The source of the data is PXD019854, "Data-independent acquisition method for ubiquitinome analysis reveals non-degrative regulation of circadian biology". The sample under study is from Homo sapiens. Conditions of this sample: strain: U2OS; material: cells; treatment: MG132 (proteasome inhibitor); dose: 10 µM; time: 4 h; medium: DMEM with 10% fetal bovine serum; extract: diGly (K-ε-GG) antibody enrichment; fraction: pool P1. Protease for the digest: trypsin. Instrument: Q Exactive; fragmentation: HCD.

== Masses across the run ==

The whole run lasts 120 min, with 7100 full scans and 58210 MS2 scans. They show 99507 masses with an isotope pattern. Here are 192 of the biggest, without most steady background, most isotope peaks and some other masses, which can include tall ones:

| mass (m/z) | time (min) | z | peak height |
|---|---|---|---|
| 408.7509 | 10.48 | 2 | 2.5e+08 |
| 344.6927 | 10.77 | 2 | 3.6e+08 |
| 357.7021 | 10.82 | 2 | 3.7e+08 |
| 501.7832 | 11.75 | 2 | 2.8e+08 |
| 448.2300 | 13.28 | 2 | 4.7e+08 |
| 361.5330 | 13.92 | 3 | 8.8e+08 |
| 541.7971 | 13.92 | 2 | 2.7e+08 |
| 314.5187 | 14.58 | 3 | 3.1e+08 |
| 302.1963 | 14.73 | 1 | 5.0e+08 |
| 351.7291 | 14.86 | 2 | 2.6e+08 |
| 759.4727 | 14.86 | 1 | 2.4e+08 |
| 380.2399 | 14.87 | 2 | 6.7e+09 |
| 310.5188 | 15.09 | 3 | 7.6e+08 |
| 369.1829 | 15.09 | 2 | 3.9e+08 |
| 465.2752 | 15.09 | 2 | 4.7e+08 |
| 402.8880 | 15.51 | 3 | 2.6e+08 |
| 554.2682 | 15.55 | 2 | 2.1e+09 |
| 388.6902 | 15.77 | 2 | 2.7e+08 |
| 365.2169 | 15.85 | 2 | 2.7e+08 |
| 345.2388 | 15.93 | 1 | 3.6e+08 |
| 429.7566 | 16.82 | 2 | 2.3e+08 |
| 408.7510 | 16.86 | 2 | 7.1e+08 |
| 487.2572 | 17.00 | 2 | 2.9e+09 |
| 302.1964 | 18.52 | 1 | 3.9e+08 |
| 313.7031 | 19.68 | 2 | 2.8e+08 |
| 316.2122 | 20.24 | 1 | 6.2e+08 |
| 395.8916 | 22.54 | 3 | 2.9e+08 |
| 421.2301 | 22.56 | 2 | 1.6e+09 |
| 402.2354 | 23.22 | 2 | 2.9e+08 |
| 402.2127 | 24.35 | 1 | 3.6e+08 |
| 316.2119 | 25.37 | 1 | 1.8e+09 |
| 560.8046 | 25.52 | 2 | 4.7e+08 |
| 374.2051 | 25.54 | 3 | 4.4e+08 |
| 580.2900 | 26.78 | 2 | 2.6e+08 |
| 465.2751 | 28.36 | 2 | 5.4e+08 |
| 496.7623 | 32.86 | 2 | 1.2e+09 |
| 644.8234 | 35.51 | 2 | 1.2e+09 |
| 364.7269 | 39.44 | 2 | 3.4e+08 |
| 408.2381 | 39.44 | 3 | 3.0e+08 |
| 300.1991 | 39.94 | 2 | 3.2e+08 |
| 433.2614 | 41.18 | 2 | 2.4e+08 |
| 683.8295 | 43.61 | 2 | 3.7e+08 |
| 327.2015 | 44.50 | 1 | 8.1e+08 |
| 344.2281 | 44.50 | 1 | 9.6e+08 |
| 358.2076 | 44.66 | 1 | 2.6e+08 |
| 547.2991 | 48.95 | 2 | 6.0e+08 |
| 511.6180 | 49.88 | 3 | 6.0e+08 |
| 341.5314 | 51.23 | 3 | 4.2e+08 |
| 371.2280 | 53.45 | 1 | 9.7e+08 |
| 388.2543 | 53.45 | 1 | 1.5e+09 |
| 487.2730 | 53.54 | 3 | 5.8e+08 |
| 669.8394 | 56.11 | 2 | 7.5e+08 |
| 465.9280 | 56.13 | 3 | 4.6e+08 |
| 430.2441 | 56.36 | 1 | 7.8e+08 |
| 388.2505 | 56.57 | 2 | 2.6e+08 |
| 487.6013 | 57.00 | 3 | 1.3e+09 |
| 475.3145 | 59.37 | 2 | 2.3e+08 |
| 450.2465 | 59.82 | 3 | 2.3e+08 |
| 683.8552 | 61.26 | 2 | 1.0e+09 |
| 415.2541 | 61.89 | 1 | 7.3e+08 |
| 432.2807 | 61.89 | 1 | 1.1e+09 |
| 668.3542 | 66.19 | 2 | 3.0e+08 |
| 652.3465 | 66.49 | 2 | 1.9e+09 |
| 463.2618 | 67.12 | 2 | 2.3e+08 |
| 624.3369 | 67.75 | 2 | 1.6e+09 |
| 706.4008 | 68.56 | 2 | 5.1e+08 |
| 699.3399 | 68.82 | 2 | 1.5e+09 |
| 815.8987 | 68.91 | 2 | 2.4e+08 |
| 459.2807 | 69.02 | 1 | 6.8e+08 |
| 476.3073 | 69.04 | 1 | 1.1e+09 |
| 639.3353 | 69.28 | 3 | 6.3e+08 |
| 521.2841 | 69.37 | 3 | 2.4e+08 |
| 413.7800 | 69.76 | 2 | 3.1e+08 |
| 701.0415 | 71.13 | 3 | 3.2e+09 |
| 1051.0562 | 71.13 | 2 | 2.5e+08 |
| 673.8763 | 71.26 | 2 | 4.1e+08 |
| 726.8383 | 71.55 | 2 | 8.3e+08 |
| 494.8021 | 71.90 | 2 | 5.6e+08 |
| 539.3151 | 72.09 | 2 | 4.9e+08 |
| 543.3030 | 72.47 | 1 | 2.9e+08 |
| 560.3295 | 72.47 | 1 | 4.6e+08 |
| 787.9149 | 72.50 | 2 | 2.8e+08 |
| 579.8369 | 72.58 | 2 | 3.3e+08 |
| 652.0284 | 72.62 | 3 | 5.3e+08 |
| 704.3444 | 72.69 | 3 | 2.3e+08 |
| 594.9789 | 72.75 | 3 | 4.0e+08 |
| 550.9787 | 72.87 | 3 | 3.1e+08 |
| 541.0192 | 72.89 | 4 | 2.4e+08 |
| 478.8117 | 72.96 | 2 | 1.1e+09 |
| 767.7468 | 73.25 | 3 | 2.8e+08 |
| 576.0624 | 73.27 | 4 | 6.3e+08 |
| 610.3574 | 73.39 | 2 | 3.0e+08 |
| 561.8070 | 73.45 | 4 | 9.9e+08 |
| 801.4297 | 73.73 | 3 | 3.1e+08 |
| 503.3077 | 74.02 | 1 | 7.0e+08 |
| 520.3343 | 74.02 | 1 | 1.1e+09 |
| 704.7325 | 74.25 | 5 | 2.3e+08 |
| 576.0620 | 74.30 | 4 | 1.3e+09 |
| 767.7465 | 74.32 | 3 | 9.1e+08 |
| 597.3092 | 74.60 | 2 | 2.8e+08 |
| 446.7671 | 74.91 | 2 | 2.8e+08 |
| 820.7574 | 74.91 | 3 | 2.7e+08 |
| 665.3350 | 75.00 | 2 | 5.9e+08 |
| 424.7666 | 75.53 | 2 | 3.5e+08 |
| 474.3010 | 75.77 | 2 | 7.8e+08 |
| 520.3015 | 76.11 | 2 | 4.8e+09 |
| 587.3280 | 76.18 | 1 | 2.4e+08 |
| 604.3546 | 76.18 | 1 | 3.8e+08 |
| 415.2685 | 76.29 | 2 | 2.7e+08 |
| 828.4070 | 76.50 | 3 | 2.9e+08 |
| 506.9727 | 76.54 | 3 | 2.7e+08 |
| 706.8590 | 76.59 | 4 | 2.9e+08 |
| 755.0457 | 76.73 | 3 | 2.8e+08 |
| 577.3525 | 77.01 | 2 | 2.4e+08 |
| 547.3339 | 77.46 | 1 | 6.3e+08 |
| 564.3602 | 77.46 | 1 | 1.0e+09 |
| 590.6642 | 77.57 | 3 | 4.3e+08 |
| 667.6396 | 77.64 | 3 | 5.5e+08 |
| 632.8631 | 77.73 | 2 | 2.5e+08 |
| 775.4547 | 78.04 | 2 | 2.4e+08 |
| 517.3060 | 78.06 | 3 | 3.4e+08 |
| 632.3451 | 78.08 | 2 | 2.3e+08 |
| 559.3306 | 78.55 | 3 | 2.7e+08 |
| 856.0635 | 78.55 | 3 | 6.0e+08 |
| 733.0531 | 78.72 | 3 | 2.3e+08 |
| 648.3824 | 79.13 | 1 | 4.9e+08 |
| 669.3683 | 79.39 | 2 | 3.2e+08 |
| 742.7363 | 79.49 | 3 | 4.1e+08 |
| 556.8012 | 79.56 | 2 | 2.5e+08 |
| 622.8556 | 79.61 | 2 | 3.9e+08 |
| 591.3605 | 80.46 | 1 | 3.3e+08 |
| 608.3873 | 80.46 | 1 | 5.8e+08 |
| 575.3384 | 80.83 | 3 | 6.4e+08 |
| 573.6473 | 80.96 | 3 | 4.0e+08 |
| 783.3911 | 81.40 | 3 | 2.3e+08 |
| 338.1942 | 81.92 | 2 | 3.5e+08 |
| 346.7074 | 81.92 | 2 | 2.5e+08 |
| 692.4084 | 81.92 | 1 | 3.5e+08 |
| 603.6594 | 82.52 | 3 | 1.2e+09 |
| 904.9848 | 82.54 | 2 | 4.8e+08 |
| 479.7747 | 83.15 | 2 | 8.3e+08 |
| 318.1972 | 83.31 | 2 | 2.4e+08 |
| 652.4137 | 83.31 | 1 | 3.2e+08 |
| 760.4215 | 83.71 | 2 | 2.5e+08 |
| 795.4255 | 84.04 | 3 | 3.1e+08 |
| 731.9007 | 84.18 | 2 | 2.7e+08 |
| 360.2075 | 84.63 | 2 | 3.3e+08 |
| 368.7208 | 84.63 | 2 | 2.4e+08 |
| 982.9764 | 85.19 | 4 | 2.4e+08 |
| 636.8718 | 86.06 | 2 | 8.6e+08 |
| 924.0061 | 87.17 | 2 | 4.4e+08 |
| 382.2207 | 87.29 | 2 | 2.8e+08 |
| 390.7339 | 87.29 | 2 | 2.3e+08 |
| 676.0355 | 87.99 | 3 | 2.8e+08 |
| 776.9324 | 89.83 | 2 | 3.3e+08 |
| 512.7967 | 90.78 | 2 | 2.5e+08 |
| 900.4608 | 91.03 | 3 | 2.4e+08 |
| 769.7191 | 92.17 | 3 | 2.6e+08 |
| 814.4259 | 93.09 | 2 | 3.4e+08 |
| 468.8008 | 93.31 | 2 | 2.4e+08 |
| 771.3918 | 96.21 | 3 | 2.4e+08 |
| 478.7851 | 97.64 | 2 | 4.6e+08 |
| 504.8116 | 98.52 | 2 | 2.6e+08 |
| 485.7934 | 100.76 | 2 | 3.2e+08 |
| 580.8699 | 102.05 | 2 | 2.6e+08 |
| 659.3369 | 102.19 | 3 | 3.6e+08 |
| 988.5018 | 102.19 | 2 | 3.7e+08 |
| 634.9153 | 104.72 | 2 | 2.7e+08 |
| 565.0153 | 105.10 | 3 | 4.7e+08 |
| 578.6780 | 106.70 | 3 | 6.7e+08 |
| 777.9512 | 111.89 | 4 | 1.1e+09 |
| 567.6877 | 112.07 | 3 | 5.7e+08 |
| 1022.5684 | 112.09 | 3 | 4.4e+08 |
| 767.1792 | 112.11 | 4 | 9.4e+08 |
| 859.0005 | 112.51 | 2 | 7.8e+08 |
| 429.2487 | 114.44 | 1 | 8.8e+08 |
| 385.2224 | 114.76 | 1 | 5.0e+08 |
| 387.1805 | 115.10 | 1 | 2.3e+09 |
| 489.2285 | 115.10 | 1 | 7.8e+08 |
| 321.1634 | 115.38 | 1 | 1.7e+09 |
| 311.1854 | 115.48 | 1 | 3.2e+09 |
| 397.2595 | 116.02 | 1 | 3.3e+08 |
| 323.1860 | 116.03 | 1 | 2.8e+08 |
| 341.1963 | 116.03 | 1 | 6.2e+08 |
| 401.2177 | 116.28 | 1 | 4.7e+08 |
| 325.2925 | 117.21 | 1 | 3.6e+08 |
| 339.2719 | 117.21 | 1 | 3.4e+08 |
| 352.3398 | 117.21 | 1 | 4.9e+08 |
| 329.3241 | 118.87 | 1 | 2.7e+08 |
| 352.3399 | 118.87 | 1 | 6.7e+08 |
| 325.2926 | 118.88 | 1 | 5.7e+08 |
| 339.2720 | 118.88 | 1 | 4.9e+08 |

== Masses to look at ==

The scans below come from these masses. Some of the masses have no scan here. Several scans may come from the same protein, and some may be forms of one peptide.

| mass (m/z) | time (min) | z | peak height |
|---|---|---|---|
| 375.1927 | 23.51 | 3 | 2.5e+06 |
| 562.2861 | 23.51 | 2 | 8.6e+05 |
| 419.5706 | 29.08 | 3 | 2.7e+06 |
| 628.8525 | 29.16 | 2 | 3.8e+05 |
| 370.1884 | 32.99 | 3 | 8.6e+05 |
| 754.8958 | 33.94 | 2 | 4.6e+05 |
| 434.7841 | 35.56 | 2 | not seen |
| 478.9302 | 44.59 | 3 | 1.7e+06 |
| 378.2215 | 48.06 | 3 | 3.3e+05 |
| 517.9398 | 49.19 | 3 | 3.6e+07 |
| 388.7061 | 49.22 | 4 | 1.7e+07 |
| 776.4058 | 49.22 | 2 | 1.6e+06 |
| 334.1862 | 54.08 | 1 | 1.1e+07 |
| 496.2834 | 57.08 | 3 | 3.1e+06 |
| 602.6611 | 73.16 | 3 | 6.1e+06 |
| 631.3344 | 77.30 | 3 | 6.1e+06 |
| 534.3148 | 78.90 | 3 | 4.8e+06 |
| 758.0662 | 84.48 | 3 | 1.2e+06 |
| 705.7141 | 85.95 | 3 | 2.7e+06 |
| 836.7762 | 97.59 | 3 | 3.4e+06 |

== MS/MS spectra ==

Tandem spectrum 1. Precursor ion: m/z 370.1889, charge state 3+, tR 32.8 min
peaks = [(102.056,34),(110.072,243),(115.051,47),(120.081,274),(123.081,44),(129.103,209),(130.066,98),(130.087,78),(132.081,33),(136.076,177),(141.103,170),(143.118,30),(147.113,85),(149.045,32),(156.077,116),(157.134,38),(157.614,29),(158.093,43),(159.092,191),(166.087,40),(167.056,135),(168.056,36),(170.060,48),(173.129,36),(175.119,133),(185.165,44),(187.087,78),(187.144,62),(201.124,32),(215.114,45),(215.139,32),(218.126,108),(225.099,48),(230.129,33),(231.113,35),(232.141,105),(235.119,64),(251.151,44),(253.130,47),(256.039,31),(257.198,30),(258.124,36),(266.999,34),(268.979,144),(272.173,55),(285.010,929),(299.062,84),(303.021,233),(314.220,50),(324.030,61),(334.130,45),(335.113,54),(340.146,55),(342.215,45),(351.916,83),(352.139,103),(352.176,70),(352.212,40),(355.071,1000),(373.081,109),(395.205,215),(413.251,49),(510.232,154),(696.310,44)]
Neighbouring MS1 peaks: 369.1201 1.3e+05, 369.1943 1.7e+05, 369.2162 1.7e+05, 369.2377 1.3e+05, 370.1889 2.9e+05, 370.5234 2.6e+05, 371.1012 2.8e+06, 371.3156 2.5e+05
Proposed peptide: K(+114.04)VAWDYGR (confidence 99%)
Fragment assignments: imm(Y) = 136.076; y1-NH3+ = 158.093; imm(W) = 159.092; y1+ = 175.119; y2-NH3+ = 215.114; y2+ = 232.141; a2+ = 314.220; y5-NH3++ = 340.146; b2+ = 342.215; y3+ = 395.205; b3+ = 413.251; y4+ = 510.232; y5+ = 696.310

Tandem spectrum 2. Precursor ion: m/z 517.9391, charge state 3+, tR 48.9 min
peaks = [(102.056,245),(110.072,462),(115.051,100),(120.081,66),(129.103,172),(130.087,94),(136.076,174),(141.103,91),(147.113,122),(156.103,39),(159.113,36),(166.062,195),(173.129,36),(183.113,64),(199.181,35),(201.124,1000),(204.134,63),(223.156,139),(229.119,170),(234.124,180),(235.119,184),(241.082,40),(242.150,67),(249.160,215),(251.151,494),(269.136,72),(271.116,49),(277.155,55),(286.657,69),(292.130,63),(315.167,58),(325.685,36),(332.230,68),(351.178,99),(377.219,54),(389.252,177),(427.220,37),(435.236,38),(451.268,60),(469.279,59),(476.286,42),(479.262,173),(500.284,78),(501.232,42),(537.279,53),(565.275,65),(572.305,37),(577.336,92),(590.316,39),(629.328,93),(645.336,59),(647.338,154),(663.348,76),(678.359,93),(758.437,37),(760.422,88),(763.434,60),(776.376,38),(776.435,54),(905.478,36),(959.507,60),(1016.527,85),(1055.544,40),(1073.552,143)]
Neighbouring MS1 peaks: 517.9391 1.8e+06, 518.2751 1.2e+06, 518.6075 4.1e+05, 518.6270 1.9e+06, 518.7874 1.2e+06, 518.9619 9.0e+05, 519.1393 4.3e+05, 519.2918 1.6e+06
Proposed peptide: DLLHPSLEEEK(+114.04)K (confidence 99%)
Fragment assignments: imm(E) = 102.056; imm(H) = 110.072; y1-H2O+ = 129.103; y1-NH3+ = 130.087; y1+ = 147.113; a2+ = 201.124; internal-LH-CO = 223.156; b2+ = 229.119; internal-HP = 235.119; internal-LH = 251.151; y4-H2O++ = 315.167; y2+ = 389.252; internal-PSLE = 427.220; internal-LHPS = 435.236; a4+ = 451.268; b4+ = 479.262; y3-H2O+ = 500.284; internal-EEK(+114.04) = 501.232; y8++ = 537.279; y4-H2O+ = 629.328; b6-H2O+ = 645.336; y4+ = 647.338; b6+ = 663.348; y5+ = 776.376; b7+ = 776.435; b8+ = 905.478; y8-H2O+ = 1055.544; y8+ = 1073.552

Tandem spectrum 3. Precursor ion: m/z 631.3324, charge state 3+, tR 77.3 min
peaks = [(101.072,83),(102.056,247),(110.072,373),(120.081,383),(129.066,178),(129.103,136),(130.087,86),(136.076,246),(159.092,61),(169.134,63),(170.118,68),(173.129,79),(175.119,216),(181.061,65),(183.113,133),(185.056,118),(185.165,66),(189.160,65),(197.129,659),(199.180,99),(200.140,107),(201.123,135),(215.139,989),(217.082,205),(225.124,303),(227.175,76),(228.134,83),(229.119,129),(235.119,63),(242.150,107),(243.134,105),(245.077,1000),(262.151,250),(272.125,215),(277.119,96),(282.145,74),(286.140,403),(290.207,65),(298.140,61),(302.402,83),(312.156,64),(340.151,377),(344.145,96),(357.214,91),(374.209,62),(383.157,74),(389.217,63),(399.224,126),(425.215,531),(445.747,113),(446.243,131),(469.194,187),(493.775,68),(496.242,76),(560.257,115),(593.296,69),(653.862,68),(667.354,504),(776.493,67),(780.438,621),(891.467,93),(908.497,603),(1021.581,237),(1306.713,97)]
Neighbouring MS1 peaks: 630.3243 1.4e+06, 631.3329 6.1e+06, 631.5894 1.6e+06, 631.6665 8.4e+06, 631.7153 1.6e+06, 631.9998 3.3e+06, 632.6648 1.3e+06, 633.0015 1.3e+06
Proposed peptide: EIDEVGDLLQLK(+114.04)YSR (confidence 99%)
Fragment assignments: imm(Q) = 101.072; a1+ = 102.056; imm(Y) = 136.076; y1+ = 175.119; internal-LL-CO = 199.180; internal-ID-CO = 201.123; a2+ = 215.139; internal-DE-CO = 217.082; b2-H2O+ = 225.124; internal-LL = 227.175; internal-ID = 229.119; internal-LQ = 242.150; b2+ = 243.134; internal-DE = 245.077; y2+ = 262.151; internal-VGD = 272.125; internal-EVG = 286.140; b3-H2O+ = 340.151; internal-DEV = 344.145; internal-GDLL = 399.224; y3+ = 425.215; y6-H2O++ = 445.747; y6-NH3++ = 446.243; b4-H2O+ = 469.194; y10++ = 653.862; y4+ = 667.354; y5+ = 780.438; y6-NH3+ = 891.467; y6+ = 908.497; y7+ = 1021.581; y10+ = 1306.713

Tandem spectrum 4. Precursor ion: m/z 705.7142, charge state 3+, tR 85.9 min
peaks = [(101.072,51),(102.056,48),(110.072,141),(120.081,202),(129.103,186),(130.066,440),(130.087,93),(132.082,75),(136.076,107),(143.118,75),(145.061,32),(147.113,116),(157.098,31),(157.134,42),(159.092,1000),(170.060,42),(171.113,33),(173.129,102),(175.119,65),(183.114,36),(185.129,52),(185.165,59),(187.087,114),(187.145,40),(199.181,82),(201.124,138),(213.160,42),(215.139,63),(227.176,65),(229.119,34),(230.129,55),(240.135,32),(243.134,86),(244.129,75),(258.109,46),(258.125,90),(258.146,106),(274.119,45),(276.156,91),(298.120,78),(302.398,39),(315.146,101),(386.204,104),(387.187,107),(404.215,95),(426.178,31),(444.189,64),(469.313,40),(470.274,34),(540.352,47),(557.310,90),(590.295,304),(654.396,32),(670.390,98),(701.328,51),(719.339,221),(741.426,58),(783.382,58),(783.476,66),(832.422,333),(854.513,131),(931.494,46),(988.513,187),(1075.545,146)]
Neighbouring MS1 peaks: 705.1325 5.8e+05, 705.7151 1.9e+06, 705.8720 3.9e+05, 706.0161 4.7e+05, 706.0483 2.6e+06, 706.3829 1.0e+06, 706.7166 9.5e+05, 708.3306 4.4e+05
Proposed peptide: LSNK(+114.04)LLAWSGVLEWQEK (confidence 99%)
Fragment assignments: imm(Q) = 101.072; imm(E) = 102.056; y1-H2O+ = 129.103; y1-NH3+ = 130.087; internal-SG = 145.061; y1+ = 147.113; internal-GV = 157.098; internal-LA-CO = 157.134; imm(W) = 159.092; a2+ = 173.129; b2-H2O+ = 183.114; internal-LA = 185.129; internal-VL-CO = 185.165; internal-LL-CO = 199.181; b2+ = 201.124; internal-VL = 213.160; internal-LE-CO = 215.139; internal-LL = 227.176; internal-AW-CO = 230.129; internal-LE = 243.134; internal-SGV = 244.129; internal-QE = 258.109; internal-AW = 258.125; y2-H2O+ = 258.146; internal-WS = 274.119; y2+ = 276.156; internal-WQ = 315.146; y3-H2O+ = 386.204; y3-NH3+ = 387.187; y3+ = 404.215; internal-EWQ-H2O = 426.178; internal-EWQ = 444.189; internal-K(+114.04)LL = 469.313; internal-NK(+114.04)L = 470.274; internal-K(+114.04)LLA = 540.352; b4+ = 557.310; y4+ = 590.295; b5+ = 670.390; y5-H2O+ = 701.328; y5+ = 719.339; b6+ = 783.476; y6+ = 832.422; b7+ = 854.513; y7+ = 931.494; y8+ = 988.513; y9+ = 1075.545

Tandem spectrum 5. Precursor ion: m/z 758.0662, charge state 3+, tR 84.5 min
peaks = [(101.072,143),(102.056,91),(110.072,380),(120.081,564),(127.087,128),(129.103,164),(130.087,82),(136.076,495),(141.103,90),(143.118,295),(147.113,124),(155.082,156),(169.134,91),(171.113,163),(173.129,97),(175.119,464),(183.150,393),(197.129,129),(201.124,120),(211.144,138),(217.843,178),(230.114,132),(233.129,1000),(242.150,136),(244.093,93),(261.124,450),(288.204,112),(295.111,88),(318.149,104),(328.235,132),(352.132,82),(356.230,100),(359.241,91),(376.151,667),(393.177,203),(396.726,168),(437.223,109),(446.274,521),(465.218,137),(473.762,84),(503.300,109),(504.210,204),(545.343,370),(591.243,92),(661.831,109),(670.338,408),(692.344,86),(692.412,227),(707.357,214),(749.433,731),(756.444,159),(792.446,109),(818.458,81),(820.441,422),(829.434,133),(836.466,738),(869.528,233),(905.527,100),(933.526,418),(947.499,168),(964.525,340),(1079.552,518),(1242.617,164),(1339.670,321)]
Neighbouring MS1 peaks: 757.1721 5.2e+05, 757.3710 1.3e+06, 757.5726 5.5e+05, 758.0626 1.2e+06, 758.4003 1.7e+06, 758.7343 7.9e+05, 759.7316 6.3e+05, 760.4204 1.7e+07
Proposed peptide: K(+114.04)IFM(+15.99)GLIPYDQSGFVSAIR (confidence 99%)
Fragment assignments: imm(Q) = 101.072; imm(F) = 120.081; imm(Y) = 136.076; internal-GL-CO = 143.118; internal-GL = 171.113; y1+ = 175.119; internal-IP-CO = 183.150; internal-IP = 211.144; internal-PY-CO = 233.129; internal-DQ = 244.093; internal-PY = 261.124; y2+ = 288.204; internal-FM(+15.99) = 295.111; internal-M(+15.99)GL = 318.149; a2+ = 328.235; internal-FM(+15.99)G = 352.132; b2+ = 356.230; y3+ = 359.241; internal-PYD = 376.151; y4+ = 446.274; internal-IFM(+15.99)G = 465.218; y9-H2O++ = 473.762; b3+ = 503.300; internal-PYDQ = 504.210; y5+ = 545.343; internal-PYDQS = 591.243; y12-NH3++ = 661.831; y12++ = 670.338; y6+ = 692.412; b5+ = 707.357; y7+ = 749.433; b6-CH4SO+ = 756.444; a6+ = 792.446; y8-H2O+ = 818.458; b6+ = 820.441; y8+ = 836.466; b7-CH4SO+ = 869.528; a7+ = 905.527; b7+ = 933.526; y9-NH3+ = 947.499; y9+ = 964.525; y10+ = 1079.552; y11+ = 1242.617; y12+ = 1339.670

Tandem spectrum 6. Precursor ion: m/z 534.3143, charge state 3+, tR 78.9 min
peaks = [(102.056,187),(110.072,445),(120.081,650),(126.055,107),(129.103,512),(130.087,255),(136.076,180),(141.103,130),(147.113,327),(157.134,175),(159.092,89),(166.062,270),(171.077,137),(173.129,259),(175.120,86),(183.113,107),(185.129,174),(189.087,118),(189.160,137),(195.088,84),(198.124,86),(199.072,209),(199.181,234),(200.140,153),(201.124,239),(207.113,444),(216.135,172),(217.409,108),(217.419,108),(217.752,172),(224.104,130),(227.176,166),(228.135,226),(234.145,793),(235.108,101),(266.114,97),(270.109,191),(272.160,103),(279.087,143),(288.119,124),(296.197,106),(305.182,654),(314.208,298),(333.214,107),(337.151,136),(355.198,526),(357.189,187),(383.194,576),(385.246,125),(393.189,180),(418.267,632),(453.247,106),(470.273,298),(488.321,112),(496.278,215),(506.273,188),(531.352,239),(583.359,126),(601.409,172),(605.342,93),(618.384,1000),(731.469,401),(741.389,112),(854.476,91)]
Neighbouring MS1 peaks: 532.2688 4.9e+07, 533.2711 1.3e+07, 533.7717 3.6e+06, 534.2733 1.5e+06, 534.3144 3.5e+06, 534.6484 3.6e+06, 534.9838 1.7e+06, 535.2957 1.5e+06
Proposed peptide: ESALLNK(+114.04)LSILASK (confidence 99%)
Fragment assignments: a1+ = 102.056; y1-H2O+ = 129.103; y1-NH3+ = 130.087; y1+ = 147.113; internal-AL-CO = 157.134; internal-AL = 185.129; a2+ = 189.087; b2-H2O+ = 199.072; internal-LL-CO = 199.181; internal-LN-CO = 200.140; y4-NH3++ = 201.124; y2-H2O+ = 216.135; internal-LL = 227.176; internal-LN = 228.135; y2+ = 234.145; b3-H2O+ = 270.109; internal-SAL = 272.160; b3+ = 288.119; internal-LSI-H2O = 296.197; y3+ = 305.182; internal-LSI = 314.208; internal-NK(+114.04) = 357.189; b4-H2O+ = 383.194; internal-SALL = 385.246; y4+ = 418.267; internal-LNK(+114.04) = 470.273; b5-H2O+ = 496.278; y5+ = 531.352; internal-LLNK(+114.04) = 583.359; y6+ = 618.384; y7+ = 731.469

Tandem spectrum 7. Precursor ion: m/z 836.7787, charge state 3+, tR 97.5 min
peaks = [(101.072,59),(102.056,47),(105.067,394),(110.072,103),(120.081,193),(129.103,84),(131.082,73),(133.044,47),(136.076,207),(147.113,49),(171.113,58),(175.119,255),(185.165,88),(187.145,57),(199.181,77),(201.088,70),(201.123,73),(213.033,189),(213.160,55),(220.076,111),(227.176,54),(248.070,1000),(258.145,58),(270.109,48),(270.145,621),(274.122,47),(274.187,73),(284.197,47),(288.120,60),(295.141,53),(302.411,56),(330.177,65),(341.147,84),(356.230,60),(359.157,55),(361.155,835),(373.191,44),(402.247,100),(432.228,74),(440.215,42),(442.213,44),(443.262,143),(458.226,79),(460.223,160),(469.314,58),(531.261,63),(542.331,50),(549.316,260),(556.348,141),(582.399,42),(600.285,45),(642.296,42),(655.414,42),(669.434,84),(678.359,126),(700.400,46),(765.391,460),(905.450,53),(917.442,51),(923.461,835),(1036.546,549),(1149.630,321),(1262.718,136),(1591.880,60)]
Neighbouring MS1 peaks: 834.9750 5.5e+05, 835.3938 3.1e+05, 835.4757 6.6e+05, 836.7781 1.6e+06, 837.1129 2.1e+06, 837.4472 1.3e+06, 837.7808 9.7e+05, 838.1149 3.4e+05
Proposed peptide: SC(+57.02)LVAESAVSK(+114.04)LLLSASEFQVR (confidence 99%)
Fragment assignments: imm(Q) = 101.072; imm(E) = 102.056; imm(F) = 120.081; imm(C(cam)) = 133.044; internal-VA = 171.113; y1+ = 175.119; internal-LV-CO = 185.165; internal-LL-CO = 199.181; internal-AE = 201.088; internal-LS = 201.123; internal-LV = 213.160; a2+ = 220.076; internal-LL = 227.176; b2+ = 248.070; internal-SAV = 258.145; internal-AES-H2O = 270.109; internal-C(+57.02)L = 274.122; y2+ = 274.187; internal-LVA = 284.197; internal-AES = 288.120; internal-SK(+114.04) = 330.177; internal-K(+114.04)L = 356.230; internal-AESA = 359.157; b3+ = 361.155; internal-C(+57.02)LV = 373.191; y3+ = 402.247; a4+ = 432.228; b4-H2O+ = 442.213; internal-SK(+114.04)L = 443.262; b4+ = 460.223; internal-K(+114.04)LL = 469.314; b5+ = 531.261; internal-VSK(+114.04)L = 542.331; y4+ = 549.316; internal-SK(+114.04)LL = 556.348; internal-K(+114.04)LLL = 582.399; b6-H2O+ = 642.296; y5+ = 678.359; y6+ = 765.391; y8-H2O+ = 905.450; b9+ = 917.442; y8+ = 923.461; y9+ = 1036.546; y10+ = 1149.630; y11+ = 1262.718; y13+ = 1591.880

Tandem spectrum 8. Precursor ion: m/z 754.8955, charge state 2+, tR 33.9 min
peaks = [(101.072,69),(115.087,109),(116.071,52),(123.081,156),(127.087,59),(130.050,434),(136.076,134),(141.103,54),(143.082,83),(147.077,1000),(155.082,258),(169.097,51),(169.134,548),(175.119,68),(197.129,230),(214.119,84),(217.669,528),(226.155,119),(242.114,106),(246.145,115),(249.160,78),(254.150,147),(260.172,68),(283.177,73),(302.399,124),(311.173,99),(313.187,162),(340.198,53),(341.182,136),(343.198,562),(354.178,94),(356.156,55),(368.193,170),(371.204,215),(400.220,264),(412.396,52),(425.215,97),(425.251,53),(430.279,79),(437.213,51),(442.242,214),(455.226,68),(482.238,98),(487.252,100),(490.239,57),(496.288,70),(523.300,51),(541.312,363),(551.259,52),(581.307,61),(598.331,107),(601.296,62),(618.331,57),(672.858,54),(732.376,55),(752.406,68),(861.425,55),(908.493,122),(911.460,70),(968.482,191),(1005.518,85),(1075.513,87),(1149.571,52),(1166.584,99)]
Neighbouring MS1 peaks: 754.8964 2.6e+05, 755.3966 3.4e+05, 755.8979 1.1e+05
Proposed peptide: K(+114.04)QAVGPGGVNSGPVQ (confidence 99%)
Fragment assignments: imm(Q) = 101.072; internal-GP-CO = 127.087; y1-NH3+ = 130.050; y1+ = 147.077; internal-GP = 155.082; internal-PV-CO = 169.134; internal-PV = 197.129; internal-VN = 214.119; internal-SGP = 242.114; y2+ = 246.145; internal-VGP = 254.150; internal-VGPG = 311.173; internal-SGPV = 341.182; y3+ = 343.198; b2-NH3+ = 354.178; internal-NSGP = 356.156; b7-NH3++ = 368.193; b2+ = 371.204; y4+ = 400.220; b3-NH3+ = 425.215; b3+ = 442.242; y5+ = 487.252; b4-H2O+ = 523.300; b4+ = 541.312; b5-NH3+ = 581.307; b5+ = 598.331; y6+ = 601.296; b14-H2O++ = 672.858; b7+ = 752.406; b9+ = 908.493; y10+ = 911.460; y11+ = 968.482; b10-NH3+ = 1005.518; b12-NH3+ = 1149.571; b12+ = 1166.584

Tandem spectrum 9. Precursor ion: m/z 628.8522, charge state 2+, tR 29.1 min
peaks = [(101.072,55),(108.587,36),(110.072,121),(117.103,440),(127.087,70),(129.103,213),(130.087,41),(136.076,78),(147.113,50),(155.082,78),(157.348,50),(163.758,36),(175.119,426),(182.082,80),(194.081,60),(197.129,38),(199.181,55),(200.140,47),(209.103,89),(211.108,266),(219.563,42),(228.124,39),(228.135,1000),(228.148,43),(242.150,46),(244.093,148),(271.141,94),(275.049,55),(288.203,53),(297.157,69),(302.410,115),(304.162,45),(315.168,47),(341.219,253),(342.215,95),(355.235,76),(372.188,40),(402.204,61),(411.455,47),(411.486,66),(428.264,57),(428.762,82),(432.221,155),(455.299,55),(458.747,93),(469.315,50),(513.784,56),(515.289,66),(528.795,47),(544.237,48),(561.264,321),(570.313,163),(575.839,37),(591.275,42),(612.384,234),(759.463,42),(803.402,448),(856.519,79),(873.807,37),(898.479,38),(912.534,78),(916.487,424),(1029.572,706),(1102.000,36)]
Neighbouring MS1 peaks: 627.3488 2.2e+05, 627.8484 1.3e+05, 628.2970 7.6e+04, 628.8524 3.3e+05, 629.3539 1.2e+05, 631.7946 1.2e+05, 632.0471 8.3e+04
Proposed peptide: VQLLK(+114.04)EQER (confidence 99%)
Fragment assignments: imm(Q) = 101.072; y1+ = 175.119; a2+ = 200.140; b2-NH3+ = 211.108; b2+ = 228.135; internal-QL = 242.150; y2+ = 304.162; b3+ = 341.219; internal-QLL = 355.235; internal-K(+114.04)E = 372.188; y5++ = 402.204; y3+ = 432.221; y6++ = 458.747; internal-LLK(+114.04) = 469.315; y7++ = 515.289; y4-NH3+ = 544.237; y4+ = 561.264; y8-H2O++ = 570.313; y5+ = 803.402; y6-H2O+ = 898.479; y6+ = 916.487; y7+ = 1029.572

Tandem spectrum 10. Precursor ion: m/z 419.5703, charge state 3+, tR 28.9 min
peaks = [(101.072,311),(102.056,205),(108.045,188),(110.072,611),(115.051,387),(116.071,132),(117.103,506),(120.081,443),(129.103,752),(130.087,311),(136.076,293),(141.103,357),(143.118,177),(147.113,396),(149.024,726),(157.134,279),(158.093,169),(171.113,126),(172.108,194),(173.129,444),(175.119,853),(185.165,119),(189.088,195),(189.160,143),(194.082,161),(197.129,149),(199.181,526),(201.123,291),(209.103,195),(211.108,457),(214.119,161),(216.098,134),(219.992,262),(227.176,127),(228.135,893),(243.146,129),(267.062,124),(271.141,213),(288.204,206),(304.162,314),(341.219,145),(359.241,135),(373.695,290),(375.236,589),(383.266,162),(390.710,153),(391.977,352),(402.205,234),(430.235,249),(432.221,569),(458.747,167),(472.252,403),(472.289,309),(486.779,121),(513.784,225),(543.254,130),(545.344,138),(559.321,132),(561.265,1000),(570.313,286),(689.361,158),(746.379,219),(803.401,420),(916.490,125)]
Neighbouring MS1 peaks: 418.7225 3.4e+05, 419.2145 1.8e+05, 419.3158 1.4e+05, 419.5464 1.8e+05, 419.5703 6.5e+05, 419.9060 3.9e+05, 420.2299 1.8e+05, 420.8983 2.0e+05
Same neutral mass as scan 9, at another charge and at about the same time. Shared peaks include that scan's y1+, y2+, y3+, y4+, y5+, y5++, y6+ and y6++.
Proposed peptide: VQLLK(+114.04)EQER (confidence 99%)
Fragment assignments: imm(Q) = 101.072; imm(E) = 102.056; y1-NH3+ = 158.093; y1+ = 175.119; b2-NH3+ = 211.108; b2+ = 228.135; y2+ = 304.162; b3+ = 341.219; y5++ = 402.205; y3+ = 432.221; y6++ = 458.747; y4-H2O+ = 543.254; y4+ = 561.265; y8-H2O++ = 570.313; y5+ = 803.401; y6+ = 916.490

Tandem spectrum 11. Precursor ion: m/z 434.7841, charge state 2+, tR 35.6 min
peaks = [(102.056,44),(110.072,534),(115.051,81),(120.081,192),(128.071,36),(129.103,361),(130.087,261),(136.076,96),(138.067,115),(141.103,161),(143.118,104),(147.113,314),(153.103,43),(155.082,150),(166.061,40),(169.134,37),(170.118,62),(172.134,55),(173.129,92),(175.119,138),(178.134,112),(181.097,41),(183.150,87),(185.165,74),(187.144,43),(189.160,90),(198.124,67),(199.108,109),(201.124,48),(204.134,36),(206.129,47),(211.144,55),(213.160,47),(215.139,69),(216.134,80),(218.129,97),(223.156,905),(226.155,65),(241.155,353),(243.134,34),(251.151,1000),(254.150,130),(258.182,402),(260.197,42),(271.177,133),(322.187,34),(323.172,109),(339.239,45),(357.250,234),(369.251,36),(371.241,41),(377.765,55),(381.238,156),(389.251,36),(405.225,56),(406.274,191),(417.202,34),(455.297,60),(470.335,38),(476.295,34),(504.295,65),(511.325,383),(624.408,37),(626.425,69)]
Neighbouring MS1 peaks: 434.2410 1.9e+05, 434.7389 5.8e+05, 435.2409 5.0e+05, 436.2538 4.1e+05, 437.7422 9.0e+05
Proposed peptide: K(+114.04)GVLPLK (confidence 90%)
Fragment assignments: y1-H2O+ = 129.103; y1-NH3+ = 130.087; y1+ = 147.113; y2+ = 260.197; y3-H2O+ = 339.239; y3+ = 357.250; a3+ = 371.241; y4+ = 470.335; y6+ = 626.425

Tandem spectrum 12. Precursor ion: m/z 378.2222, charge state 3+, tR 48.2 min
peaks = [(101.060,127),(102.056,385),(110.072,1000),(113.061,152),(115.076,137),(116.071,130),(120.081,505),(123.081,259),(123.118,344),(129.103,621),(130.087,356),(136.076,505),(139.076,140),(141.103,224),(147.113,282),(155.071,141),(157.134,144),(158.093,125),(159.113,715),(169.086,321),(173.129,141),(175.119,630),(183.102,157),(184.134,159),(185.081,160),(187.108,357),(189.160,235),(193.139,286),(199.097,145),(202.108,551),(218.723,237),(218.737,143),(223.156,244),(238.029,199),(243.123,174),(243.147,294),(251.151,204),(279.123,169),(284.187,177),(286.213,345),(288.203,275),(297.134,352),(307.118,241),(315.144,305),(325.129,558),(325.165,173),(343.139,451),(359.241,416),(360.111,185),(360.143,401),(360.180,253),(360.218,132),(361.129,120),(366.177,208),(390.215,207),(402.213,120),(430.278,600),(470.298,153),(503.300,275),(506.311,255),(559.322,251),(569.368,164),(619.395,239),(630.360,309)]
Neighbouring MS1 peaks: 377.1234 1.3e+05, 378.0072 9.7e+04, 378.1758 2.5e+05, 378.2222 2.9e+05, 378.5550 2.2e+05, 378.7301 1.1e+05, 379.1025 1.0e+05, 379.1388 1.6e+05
Proposed peptide: K(+114.04)FLAEAAIR (confidence 99%)
Fragment assignments: imm(E) = 102.056; imm(F) = 120.081; y1-NH3+ = 158.093; y1+ = 175.119; b3-H2O++ = 243.147; y2+ = 288.203; y3+ = 359.241; b2+ = 390.215; y4+ = 430.278; b3+ = 503.300; y5+ = 559.322; y6+ = 630.360

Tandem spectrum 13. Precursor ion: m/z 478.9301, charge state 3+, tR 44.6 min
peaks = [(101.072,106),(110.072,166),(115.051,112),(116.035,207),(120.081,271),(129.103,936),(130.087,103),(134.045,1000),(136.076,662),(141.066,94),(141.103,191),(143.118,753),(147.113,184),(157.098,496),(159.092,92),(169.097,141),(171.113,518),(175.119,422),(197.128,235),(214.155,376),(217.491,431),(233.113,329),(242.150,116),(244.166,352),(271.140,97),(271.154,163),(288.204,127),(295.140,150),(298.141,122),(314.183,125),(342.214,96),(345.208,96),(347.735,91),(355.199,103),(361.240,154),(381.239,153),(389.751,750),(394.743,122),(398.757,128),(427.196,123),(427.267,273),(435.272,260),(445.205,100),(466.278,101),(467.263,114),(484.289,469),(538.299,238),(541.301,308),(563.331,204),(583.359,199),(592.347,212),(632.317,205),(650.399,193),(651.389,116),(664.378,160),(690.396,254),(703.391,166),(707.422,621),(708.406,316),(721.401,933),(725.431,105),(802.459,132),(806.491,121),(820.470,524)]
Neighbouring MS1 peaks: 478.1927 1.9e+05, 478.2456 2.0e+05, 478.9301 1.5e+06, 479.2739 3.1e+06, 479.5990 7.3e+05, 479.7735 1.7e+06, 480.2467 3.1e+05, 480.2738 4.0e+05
Proposed peptide: VADSK(+114.04)VGTQFIR (confidence 99%)
Fragment assignments: imm(Q) = 101.072; imm(F) = 120.081; a2+ = 143.118; b2+ = 171.113; y1+ = 175.119; y2+ = 288.204; internal-DSK(+114.04)-H2O = 427.196; y3+ = 435.272; internal-DSK(+114.04) = 445.205; y4+ = 563.331; y5+ = 664.378; y6-H2O+ = 703.391; y6+ = 721.401; y7-H2O+ = 802.459; y7+ = 820.470

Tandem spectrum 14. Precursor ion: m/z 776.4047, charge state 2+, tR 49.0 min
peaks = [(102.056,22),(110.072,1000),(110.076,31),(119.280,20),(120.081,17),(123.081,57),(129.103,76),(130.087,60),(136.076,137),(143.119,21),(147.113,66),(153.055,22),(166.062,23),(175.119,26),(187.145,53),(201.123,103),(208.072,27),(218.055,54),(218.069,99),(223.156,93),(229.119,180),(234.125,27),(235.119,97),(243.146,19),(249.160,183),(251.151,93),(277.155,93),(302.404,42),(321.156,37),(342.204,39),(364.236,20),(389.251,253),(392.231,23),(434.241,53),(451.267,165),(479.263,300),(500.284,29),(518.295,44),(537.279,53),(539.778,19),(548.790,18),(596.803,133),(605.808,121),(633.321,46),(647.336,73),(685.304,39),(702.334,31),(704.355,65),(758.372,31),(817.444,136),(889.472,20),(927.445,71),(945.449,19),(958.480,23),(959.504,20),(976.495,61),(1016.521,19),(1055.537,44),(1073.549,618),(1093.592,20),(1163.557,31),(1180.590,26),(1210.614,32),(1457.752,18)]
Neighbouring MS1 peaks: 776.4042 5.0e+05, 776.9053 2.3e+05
Same neutral mass as scan 2, at another charge and at about the same time. The peaks in common include scan 2's b2+, b4+, y1+, y2+, y4+, y8+ and y8++.
Proposed peptide: DLLHPSLEEEK(+114.04)K (confidence 99%)
Fragment assignments: imm(E) = 102.056; imm(H) = 110.072; y1-H2O+ = 129.103; y1-NH3+ = 130.087; y1+ = 147.113; a2+ = 201.123; internal-LH-CO = 223.156; b2+ = 229.119; internal-HP = 235.119; internal-LH = 251.151; b3+ = 342.204; internal-LLH = 364.236; y2+ = 389.251; a4+ = 451.267; b4+ = 479.263; y3-H2O+ = 500.284; y3+ = 518.295; y8++ = 537.279; y9-H2O++ = 596.803; y9++ = 605.808; y4+ = 647.336; internal-PSLEEE = 685.304; y5-H2O+ = 758.372; y6+ = 889.472; y7-H2O+ = 958.480; y7+ = 976.495; y8-H2O+ = 1055.537; y8+ = 1073.549; b10+ = 1163.557; y9+ = 1210.614

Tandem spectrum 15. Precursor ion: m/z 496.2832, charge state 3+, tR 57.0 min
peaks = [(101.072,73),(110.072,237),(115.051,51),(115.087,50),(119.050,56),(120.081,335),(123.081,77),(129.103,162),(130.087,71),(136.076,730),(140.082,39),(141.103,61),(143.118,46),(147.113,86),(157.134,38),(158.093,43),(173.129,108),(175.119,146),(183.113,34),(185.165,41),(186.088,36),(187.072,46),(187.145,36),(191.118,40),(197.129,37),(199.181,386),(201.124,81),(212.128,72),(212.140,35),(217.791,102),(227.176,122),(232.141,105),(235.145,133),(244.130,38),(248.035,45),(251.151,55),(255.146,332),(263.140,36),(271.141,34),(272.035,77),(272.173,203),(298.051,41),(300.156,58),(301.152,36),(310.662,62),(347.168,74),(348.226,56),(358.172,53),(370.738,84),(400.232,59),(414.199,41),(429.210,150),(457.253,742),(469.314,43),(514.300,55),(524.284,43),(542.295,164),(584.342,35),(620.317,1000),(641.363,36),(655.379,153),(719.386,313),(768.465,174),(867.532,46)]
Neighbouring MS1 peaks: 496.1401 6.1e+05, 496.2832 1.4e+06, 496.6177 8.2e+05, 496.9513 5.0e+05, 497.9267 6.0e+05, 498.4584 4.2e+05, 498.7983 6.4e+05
Proposed peptide: LLK(+114.04)DAIVYGQPR (confidence 99%)
Fragment assignments: imm(Q) = 101.072; imm(Y) = 136.076; y1-NH3+ = 158.093; y1+ = 175.119; internal-GQ = 186.088; internal-DA = 187.072; a2+ = 199.181; b2+ = 227.176; internal-VY-CO = 235.145; y2-NH3+ = 255.146; internal-VY = 263.140; y2+ = 272.173; internal-DAI = 300.156; y5++ = 310.662; internal-K(+114.04)D = 358.172; y3+ = 400.232; internal-K(+114.04)DA = 429.210; y4+ = 457.253; b3+ = 469.314; internal-LK(+114.04)DA = 542.295; b4+ = 584.342; y5+ = 620.317; b5+ = 655.379; y6+ = 719.386; b6+ = 768.465; b7+ = 867.532

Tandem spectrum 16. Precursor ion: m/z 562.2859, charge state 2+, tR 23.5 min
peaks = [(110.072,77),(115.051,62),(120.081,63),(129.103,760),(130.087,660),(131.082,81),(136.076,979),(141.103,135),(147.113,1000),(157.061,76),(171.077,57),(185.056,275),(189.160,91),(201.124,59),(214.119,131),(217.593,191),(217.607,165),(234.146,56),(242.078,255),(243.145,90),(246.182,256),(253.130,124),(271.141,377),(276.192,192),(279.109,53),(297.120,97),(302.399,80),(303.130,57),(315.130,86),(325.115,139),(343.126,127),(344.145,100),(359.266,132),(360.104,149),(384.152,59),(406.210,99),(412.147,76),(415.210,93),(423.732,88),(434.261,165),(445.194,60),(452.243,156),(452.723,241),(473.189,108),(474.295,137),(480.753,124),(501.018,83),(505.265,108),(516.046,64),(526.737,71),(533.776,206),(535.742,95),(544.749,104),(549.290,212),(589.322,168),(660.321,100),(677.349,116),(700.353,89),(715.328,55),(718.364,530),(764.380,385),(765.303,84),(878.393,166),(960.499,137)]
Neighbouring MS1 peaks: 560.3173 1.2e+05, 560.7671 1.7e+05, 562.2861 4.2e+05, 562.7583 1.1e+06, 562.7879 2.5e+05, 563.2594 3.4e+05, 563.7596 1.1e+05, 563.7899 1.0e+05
Proposed peptide: YK(+114.04)EDDLVK (confidence 99%)
Fragment assignments: y1-H2O+ = 129.103; y1-NH3+ = 130.087; imm(Y) = 136.076; y1+ = 147.113; y2+ = 246.182; internal-DDL = 344.145; y3+ = 359.266; internal-EDD = 360.104; b2+ = 406.210; internal-EDDL = 473.189; y4+ = 474.295; y7++ = 480.753; y5+ = 589.322; y6-H2O+ = 700.353; y6+ = 718.364; b5+ = 765.303; b6+ = 878.393; y7+ = 960.499

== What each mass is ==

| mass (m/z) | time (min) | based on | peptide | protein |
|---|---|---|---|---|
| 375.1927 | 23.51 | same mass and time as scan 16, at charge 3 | YK(+114.04)EDDLVK | TMEM63B |
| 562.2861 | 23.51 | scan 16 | YK(+114.04)EDDLVK | TMEM63B |
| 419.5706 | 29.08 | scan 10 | VQLLK(+114.04)EQER | GBP1 |
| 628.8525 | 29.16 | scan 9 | VQLLK(+114.04)EQER | GBP1 |
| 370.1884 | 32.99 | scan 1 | K(+114.04)VAWDYGR | TMEM63B |
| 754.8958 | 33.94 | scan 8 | K(+114.04)QAVGPGGVNSGPVQ | PTOV1 |
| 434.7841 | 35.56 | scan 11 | K(+114.04)GVLPLK | PRR14L |
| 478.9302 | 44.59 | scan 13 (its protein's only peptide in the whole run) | VADSK(+114.04)VGTQFIR | ABCG2 (rests on one peptide) |
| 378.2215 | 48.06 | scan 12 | K(+114.04)FLAEAAIR | TMEM63B |
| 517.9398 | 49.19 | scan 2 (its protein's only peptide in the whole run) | DLLHPSLEEEK(+114.04)K | RPS27L (rests on one peptide) |
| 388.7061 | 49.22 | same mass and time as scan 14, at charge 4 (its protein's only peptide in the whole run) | DLLHPSLEEEK(+114.04)K | RPS27L (rests on one peptide) |
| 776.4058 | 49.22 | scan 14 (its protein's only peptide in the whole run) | DLLHPSLEEEK(+114.04)K | RPS27L (rests on one peptide) |
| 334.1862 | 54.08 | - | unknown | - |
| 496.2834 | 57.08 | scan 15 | LLK(+114.04)DAIVYGQPR | SPTLC2 |
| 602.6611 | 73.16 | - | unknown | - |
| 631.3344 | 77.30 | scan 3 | EIDEVGDLLQLK(+114.04)YSR | SPTLC2 |
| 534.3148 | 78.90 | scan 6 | ESALLNK(+114.04)LSILASK | PRR14L |
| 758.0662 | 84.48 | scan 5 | K(+114.04)IFM(+15.99)GLIPYDQSGFVSAIR | PTOV1 |
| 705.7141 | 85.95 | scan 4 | LSNK(+114.04)LLAWSGVLEWQEK | PTOV1 |
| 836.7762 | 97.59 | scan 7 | SC(+57.02)LVAESAVSK(+114.04)LLLSASEFQVR | PRR14L |

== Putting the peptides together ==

- Scans 1, 12 and 16: 3 peptides of Mechanosensitive cation channel TMEM63B (TMEM63B, Q5T3F8). These scans cover residues 64-71, 232-239 and 548-556 of its 832 residues.
- Scans 3 and 15: 2 peptides of Serine palmitoyltransferase 2 (SPTLC2, O15270). These scans cover residues 291-302 and 527-541 of its 562 residues.
- Scans 4, 5 and 8: 3 peptides of Prostate tumor-overexpressed gene 1 protein (PTOV1, Q86YD1). These scans cover residues 88-104, 212-230 and 237-251 of its 416 residues.
- Scans 6, 7 and 11: 3 peptides of Protein PRR14L (PRR14L, Q5THK1). These scans cover residues 1513-1519, 1612-1625 and 1955-1976 of its 2151 residues.